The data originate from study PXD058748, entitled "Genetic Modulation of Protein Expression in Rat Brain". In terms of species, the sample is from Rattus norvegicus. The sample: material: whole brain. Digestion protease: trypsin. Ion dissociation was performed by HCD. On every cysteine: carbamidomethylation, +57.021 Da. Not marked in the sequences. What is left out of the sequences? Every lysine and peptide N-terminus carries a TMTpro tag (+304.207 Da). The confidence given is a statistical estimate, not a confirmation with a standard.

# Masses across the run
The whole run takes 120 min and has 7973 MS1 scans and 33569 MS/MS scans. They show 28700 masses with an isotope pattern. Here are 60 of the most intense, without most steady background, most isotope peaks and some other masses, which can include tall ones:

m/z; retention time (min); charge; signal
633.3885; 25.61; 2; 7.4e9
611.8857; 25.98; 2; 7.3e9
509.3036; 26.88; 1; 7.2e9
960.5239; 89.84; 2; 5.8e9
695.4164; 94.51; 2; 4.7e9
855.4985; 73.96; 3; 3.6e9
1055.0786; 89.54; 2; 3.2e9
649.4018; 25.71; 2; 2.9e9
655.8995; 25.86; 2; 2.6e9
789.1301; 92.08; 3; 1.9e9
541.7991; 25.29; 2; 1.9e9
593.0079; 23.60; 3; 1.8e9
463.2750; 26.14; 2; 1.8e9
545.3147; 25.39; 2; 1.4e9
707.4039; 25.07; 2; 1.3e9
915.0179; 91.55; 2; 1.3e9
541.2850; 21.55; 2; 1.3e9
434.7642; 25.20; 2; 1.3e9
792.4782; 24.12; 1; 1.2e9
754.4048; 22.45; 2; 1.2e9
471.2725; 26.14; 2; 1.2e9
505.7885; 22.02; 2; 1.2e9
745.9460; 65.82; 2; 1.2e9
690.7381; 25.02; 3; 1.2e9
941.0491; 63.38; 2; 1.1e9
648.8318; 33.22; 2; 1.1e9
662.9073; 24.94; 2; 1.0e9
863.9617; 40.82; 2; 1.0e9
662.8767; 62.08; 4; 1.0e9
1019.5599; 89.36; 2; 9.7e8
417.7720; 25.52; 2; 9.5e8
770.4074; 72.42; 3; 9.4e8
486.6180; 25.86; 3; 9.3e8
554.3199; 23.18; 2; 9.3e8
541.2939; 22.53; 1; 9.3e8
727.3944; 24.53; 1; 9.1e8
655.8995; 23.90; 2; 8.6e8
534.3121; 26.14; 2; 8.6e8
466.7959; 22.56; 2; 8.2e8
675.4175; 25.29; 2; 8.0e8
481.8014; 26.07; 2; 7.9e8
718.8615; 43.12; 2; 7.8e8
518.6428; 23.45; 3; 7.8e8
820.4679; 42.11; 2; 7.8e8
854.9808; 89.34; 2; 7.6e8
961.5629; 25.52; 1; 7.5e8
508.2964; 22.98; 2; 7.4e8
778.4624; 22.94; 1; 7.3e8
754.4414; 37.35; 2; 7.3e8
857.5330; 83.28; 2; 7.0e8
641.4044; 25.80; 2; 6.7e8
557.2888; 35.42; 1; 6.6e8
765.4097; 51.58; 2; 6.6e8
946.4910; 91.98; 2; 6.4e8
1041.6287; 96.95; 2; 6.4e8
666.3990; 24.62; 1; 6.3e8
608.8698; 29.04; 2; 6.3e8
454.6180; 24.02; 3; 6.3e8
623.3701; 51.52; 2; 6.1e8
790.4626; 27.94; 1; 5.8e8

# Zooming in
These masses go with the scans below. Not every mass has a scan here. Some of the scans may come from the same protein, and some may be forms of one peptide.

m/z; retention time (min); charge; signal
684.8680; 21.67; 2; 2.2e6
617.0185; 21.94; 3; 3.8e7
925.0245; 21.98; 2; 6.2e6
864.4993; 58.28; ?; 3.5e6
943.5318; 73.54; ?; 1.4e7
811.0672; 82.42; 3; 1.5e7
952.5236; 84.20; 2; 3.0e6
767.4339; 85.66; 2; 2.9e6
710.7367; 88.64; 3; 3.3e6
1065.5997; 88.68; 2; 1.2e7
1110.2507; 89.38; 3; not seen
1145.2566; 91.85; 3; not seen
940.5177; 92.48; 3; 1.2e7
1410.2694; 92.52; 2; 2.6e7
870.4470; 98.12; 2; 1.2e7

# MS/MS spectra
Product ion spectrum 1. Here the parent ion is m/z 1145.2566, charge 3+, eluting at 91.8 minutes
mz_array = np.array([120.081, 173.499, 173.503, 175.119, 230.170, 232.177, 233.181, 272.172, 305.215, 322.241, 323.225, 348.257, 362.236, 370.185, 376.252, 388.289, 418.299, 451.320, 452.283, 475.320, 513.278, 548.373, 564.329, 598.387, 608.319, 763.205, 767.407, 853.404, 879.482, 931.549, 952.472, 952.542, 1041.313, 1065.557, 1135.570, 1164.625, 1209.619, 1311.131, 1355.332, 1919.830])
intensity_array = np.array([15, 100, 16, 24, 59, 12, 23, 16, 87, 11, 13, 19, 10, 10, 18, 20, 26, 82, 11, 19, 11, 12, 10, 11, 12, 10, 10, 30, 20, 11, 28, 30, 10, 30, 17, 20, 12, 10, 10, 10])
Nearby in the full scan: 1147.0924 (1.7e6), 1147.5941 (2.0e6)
Identified fragments: y1 at 451.320 | y2 at 598.387 | y5 at 952.542 | y11²⁺ at 879.482 | y16²⁺ at 1135.570 | b3 at 608.319 | b5 at 853.404 | b6 at 952.472 | b7 at 1065.557 | b8 at 1164.625 | Imm-F at 120.081 | whole tag at 305.215
First choice: SSEMNVLVPQGDDYREFPIPEQFK - probable

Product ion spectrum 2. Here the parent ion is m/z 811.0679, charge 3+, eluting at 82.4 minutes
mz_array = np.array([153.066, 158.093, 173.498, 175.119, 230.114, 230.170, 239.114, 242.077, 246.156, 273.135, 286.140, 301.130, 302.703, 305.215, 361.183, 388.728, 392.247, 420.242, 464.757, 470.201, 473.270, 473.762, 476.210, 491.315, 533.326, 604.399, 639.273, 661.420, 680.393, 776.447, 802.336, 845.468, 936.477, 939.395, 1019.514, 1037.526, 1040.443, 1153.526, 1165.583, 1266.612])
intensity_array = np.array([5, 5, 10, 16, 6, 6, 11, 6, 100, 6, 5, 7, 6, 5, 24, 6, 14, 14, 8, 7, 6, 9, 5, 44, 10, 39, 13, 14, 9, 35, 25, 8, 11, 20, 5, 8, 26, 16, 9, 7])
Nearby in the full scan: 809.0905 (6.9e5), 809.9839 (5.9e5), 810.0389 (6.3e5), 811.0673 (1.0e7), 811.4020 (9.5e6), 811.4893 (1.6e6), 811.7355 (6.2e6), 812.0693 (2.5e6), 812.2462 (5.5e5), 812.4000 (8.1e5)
Identified fragments: y1 at 175.119 | y2 at 246.156 | y3 at 361.183 | y4 at 476.210 | y5 at 639.273 | y6 at 802.336 | y7 at 939.395 | y7²⁺ at 470.201 | y8 at 1040.443 | y9 at 1153.526 | y10 at 1266.612 | b1 at 392.247 | b2 at 491.315 | b3 at 604.399 | b4 at 661.420 | b5 at 776.447 | b6 at 936.477 | b7 at 1037.526 | b8 at 1165.583 | y1-NH3 at 158.093 | b7-H2O at 1019.514 | internal TQ at 230.114 | internal TH at 239.114 | internal HY-CO at 273.135 | internal IGD at 286.140 | internal HY at 301.130 | whole tag at 305.215
First choice: SVIGDCTQLLTHYYDDAR - secure

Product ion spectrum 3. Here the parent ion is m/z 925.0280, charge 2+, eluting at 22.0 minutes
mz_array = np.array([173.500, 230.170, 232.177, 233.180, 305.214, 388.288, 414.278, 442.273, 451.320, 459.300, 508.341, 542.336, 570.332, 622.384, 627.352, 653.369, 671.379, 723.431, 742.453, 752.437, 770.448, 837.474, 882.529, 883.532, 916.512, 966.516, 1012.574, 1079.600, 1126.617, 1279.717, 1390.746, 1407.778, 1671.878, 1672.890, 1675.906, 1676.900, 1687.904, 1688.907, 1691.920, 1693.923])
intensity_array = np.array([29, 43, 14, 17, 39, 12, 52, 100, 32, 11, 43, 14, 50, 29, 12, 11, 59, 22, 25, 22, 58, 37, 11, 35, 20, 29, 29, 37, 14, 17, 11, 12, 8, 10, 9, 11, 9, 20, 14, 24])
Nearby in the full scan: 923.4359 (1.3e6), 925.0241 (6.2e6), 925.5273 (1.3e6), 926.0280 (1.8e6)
Identified fragments: y1 at 451.320 | y2 at 508.341 | y3 at 622.384 | y4 at 723.431 | y5 at 837.474 | y6 at 966.516 | y7 at 1079.600 | y9 at 1279.717 | y10 at 1407.778 | b1 at 442.273 | b2 at 570.332 | b3 at 671.379 | b4 at 770.448 | b5 at 883.532 | b6 at 1012.574 | b7 at 1126.617 | y10-NH3 at 1390.746 | b3-H2O at 653.369 | b4-H2O at 752.437 | a1 at 414.278 | a2 at 542.336 | a4 at 742.453 | precursor-NH3²⁺ at 916.512 | whole tag at 305.214
First choice: HQTVLENTNGK - secure

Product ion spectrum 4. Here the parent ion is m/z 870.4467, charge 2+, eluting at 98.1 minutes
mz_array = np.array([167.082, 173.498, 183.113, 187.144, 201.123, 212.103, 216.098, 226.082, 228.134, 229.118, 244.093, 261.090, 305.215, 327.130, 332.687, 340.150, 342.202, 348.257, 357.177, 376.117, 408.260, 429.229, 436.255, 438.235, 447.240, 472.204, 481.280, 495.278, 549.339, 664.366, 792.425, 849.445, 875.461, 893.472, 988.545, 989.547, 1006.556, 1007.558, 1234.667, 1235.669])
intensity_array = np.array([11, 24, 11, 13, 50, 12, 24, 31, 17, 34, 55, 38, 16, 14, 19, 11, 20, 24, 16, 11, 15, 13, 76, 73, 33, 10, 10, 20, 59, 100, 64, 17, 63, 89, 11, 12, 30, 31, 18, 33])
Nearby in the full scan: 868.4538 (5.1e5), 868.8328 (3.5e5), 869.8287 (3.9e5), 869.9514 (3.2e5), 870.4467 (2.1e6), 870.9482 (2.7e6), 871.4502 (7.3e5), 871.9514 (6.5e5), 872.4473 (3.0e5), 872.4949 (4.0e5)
Identified fragments: b1 at 436.255 | b2 at 549.339 | b3 at 664.366 | b4 at 792.425 | b5 at 893.472 | b6 at 1006.556 | b8 at 1234.667 | y2-H2O at 261.090 | y3-NH3 at 376.117 | b5-H2O at 875.461 | b6-H2O at 988.545 | a1 at 408.260 | internal LD-CO at 201.123 | internal DQ-CO at 216.098 | internal LN at 228.134 | internal LD at 229.118 | internal DQ at 244.093 | internal LLD at 342.202 | internal LDQ at 357.177 | internal DLNE at 472.204 | whole tag at 305.215 | b6-H2O M+1 at 989.547 | b6 M+1 at 1007.558
First choice: MLDQTLLDLNEM - secure

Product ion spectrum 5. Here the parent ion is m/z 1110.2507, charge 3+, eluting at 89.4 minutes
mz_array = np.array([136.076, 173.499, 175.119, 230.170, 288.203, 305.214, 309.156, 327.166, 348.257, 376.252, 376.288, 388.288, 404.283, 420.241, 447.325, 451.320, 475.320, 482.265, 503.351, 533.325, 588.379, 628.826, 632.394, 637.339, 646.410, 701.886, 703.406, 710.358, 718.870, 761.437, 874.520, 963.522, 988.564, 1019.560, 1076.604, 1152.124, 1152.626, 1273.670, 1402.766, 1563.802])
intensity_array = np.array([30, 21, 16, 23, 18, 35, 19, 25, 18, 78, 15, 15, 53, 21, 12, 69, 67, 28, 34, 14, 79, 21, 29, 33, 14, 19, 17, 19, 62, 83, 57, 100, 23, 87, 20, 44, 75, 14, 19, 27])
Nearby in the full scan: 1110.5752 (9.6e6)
Identified fragments: y1 at 451.320 | y2 at 588.379 | y3 at 703.406 | y5 at 963.522 | y5²⁺ at 482.265 | y6 at 1076.604 | y9 at 1402.766 | y9²⁺ at 701.886 | b1 at 404.283 | b2 at 503.351 | b3 at 632.394 | b4 at 761.437 | b5 at 874.520 | b6 at 988.564 | b9 at 1273.670 | a1 at 376.288 | internal PTQ-H2O at 309.156 | internal PTQ at 327.166 | Imm-Y at 136.076 | whole tag at 305.214
First choice: VVEEINGNNYVYIDPTQLPYDHK - secure

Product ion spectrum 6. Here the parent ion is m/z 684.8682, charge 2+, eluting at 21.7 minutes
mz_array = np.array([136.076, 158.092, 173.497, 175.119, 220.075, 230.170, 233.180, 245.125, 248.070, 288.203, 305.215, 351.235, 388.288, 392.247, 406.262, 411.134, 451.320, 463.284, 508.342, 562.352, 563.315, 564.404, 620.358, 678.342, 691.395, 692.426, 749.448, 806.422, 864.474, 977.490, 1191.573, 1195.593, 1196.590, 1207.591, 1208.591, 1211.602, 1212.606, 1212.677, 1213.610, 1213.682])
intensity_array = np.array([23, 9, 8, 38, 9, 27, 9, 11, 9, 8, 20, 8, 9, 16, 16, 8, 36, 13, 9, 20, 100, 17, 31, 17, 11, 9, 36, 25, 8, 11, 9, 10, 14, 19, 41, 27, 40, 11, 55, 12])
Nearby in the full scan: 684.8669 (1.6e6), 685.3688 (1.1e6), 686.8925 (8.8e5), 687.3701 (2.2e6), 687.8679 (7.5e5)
Identified fragments: y1 at 175.119 | y5 at 563.315 | y6 at 678.342 | y9 at 977.490 | b1 at 392.247 | b2 at 463.284 | b3 at 562.352 | b4 at 691.395 | b5 at 806.422 | y1-NH3 at 158.092 | y2-NH3 at 245.125 | whole tag at 305.215
First choice: SAVEDSTLSR - secure
Probably mixed in: TVDGPSGK (2+), giving y1 at 451.320 | y2 at 508.342 | b3 at 620.358 | y4 at 692.426 | y5 at 749.448 | y6 at 864.474

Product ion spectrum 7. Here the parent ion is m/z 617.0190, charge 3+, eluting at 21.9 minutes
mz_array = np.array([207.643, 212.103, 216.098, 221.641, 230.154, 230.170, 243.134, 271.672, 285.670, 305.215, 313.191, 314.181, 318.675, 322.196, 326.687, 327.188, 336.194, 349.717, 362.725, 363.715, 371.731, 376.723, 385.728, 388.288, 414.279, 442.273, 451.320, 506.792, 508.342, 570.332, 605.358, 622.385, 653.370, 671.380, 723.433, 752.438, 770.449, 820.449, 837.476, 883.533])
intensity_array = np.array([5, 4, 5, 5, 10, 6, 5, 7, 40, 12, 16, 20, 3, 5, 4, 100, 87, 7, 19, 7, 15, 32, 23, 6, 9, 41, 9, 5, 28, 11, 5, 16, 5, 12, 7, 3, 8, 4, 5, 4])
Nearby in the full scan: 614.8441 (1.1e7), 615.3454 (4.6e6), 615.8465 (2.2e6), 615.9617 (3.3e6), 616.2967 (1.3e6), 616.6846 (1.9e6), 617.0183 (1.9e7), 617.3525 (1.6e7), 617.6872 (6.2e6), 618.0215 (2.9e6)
The same neutral mass as scan 3, at another charge and at about the same time. The peaks in common include that scan's b3, b4, b5, y1, y2, y3, y4 and y5.
Identified fragments: y1 at 451.320 | y2 at 508.342 | y3 at 622.385 | y4 at 723.433 | y5 at 837.476 | b1 at 442.273 | b1²⁺ at 221.641 | b2 at 570.332 | b2²⁺ at 285.670 | b3 at 671.380 | b3²⁺ at 336.194 | b4 at 770.449 | b4²⁺ at 385.728 | b5 at 883.533 | b6²⁺ at 506.792 | y3-NH3 at 605.358 | y5-NH3 at 820.449 | b3-H2O at 653.370 | b3-H2O²⁺ at 327.188 | b4-H2O at 752.438 | b4-H2O²⁺ at 376.723 | a1 at 414.279 | internal NT at 216.098 | internal LE at 243.134 | whole tag at 305.215
First choice: HQTVLENTNGK - secure

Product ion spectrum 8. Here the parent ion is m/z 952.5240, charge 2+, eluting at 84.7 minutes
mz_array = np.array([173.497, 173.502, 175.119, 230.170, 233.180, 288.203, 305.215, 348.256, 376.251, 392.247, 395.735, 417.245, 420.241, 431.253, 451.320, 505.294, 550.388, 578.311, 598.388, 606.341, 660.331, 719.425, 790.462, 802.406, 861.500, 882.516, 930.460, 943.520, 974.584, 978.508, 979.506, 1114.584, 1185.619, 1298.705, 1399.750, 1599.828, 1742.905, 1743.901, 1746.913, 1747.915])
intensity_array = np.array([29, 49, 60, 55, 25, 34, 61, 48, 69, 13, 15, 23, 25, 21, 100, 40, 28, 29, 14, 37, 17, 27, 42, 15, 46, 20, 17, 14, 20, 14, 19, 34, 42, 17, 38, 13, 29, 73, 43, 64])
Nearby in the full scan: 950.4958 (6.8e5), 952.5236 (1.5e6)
Identified fragments: y1 at 175.119 | y2 at 288.203 | y3 at 417.245 | y5 at 660.331 | y7 at 802.406 | y8 at 930.460 | y10 at 1114.584 | y11 at 1185.619 | y12 at 1298.705 | y13 at 1399.750 | b1 at 376.251 | b2 at 505.294 | b3 at 606.341 | b4 at 719.425 | b5 at 790.462 | b6 at 861.500 | b7 at 974.584 | b13-NH3 at 1599.828 | a1 at 348.256 | precursor-H2O²⁺ at 943.520 | whole tag at 305.215
First choice: AETLAALQAANEELR - secure

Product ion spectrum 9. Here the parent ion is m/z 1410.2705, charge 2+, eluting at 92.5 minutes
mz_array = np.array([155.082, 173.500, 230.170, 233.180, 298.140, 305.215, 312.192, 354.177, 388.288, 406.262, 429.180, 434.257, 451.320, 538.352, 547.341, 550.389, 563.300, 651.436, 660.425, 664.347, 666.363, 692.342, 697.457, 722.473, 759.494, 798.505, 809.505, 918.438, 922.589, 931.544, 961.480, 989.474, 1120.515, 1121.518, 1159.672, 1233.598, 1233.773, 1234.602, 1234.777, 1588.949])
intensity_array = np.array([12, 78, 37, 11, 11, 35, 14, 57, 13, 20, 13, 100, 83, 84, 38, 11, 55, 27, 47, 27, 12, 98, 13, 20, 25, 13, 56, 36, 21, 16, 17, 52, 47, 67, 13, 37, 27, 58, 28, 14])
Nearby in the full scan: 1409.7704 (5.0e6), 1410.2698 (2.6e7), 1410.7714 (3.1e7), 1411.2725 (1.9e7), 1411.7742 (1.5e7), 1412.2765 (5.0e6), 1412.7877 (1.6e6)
Identified fragments: y1 at 451.320 | y2 at 538.352 | y3 at 651.436 | y4 at 722.473 | y5 at 809.505 | y6 at 922.589 | y9 at 1233.773 | b1 at 434.257 | b2 at 563.300 | b3 at 692.342 | b5 at 918.438 | b6 at 989.474 | b7 at 1120.515 | b8 at 1233.598 | a1 at 406.262 | a3 at 664.347 | a6 at 961.480 | internal PG at 155.082 | internal PEA at 298.140 | internal PTL at 312.192 | internal PGAQ at 354.177 | internal PEAM at 429.180 | whole tag at 305.215 | y9 M+1 at 1234.777
First choice: EEEPEAMLPGAQPTLISAISK - secure

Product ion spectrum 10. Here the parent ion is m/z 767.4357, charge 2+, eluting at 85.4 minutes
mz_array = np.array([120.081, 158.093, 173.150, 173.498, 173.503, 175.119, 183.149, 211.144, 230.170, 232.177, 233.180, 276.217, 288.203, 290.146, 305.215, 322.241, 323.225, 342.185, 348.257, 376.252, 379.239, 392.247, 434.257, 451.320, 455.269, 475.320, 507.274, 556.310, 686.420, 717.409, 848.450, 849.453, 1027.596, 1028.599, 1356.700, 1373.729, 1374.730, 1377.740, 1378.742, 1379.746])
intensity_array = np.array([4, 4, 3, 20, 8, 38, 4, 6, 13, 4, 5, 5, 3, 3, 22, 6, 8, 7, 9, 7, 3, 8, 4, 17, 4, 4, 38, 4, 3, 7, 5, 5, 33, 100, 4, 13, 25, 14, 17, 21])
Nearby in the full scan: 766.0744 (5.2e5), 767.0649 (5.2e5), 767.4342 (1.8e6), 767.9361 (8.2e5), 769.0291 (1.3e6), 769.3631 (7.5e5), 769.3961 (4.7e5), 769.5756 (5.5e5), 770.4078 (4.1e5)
Identified fragments: y1 at 175.119 | b1 at 392.247 | b2 at 507.274 | b4 at 717.409 | b5 at 848.450 | y1-NH3 at 158.093 | internal PIM at 342.185 | internal PIML at 455.269 | whole tag at 305.215
First choice: SDPIMLLRER - probable

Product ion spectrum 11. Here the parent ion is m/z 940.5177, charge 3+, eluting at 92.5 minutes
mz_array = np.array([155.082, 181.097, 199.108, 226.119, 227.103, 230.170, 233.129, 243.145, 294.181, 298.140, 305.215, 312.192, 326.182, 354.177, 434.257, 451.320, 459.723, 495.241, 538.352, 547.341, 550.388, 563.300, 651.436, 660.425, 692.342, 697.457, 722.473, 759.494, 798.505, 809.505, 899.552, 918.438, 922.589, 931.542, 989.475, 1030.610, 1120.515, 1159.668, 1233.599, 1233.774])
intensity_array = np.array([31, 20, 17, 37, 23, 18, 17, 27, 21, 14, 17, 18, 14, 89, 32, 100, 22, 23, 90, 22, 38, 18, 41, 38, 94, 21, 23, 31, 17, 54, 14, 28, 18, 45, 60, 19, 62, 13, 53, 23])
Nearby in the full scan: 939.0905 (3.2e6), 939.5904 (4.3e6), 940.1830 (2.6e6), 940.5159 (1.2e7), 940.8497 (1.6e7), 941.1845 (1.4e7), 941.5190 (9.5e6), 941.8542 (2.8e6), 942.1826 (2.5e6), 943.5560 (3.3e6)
The same neutral mass as scan 9, at another charge and at about the same time. Shared peaks include that scan's b8, y1, y2, y3, y4, y5, y6 and y9.
Identified fragments: y1 at 451.320 | y2 at 538.352 | y3 at 651.436 | y4 at 722.473 | y5 at 809.505 | y6 at 922.589 | y9 at 1233.774 | b1 at 434.257 | b2 at 563.300 | b3 at 692.342 | b5 at 918.438 | b6 at 989.475 | b7 at 1120.515 | b8 at 1233.599 | internal PG at 155.082 | internal PT-H2O at 181.097 | internal PT at 199.108 | internal QP at 226.119 | internal EP at 227.103 | internal PTL-H2O at 294.181 | internal PEA at 298.140 | internal PTL at 312.192 | internal PGAQ at 354.177 | whole tag at 305.215
First choice: EEEPEAMLPGAQPTLISAISK - secure

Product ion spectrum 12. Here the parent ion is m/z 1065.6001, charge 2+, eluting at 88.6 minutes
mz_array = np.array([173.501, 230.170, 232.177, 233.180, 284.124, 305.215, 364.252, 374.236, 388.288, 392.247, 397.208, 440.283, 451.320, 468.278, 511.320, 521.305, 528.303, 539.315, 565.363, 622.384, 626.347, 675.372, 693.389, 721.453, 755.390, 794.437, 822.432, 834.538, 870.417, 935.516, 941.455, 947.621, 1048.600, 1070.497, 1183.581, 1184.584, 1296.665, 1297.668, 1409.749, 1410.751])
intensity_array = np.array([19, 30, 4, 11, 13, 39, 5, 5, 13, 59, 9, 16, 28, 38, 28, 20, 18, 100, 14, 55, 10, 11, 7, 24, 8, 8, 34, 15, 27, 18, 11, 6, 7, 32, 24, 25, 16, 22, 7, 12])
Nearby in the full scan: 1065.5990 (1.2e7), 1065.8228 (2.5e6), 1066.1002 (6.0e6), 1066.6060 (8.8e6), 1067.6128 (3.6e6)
Identified fragments: y1 at 451.320 | y2 at 565.363 | y3 at 622.384 | y4 at 721.453 | y5 at 834.538 | y6 at 947.621 | b1 at 468.278 | b2 at 539.315 | b3 at 626.347 | b4 at 755.390 | b5 at 870.417 | b6 at 941.455 | b7 at 1070.497 | b8 at 1183.581 | b9 at 1296.665 | b10 at 1409.749 | b2-H2O at 521.305 | a1 at 440.283 | a2 at 511.320 | whole tag at 305.215 | b8 M+1 at 1184.584 | b9 M+1 at 1297.668
First choice: YASEDAELLLVGNK - secure

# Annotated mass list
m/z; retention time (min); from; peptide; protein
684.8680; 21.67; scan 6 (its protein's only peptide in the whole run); SAVEDSTLSR; Lsm11 (rests on one peptide)
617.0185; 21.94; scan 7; HQTVLENTNGK; Tf
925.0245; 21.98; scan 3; HQTVLENTNGK; Tf
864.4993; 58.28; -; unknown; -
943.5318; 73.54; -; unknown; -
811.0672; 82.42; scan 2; SVIGDCTQLLTHYYDDAR; Acsl6
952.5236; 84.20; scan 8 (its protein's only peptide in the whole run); AETLAALQAANEELR; Jakmip3 (rests on one peptide)
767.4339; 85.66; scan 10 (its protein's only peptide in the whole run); SDPIMLLRER; Pdha2 (rests on one peptide)
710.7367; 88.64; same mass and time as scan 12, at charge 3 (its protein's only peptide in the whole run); YASEDAELLLVGNK; Rab12 (rests on one peptide)
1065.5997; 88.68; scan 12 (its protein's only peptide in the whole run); YASEDAELLLVGNK; Rab12 (rests on one peptide)
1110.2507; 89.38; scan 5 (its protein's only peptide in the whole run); VVEEINGNNYVYIDPTQLPYDHK; Kit (rests on one peptide)
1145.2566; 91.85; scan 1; SSEMNVLVPQGDDYREFPIPEQFK; Cap2
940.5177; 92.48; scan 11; EEEPEAMLPGAQPTLISAISK; Fasn
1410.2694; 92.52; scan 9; EEEPEAMLPGAQPTLISAISK; Fasn
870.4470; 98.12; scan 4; MLDQTLLDLNEM; Tpm3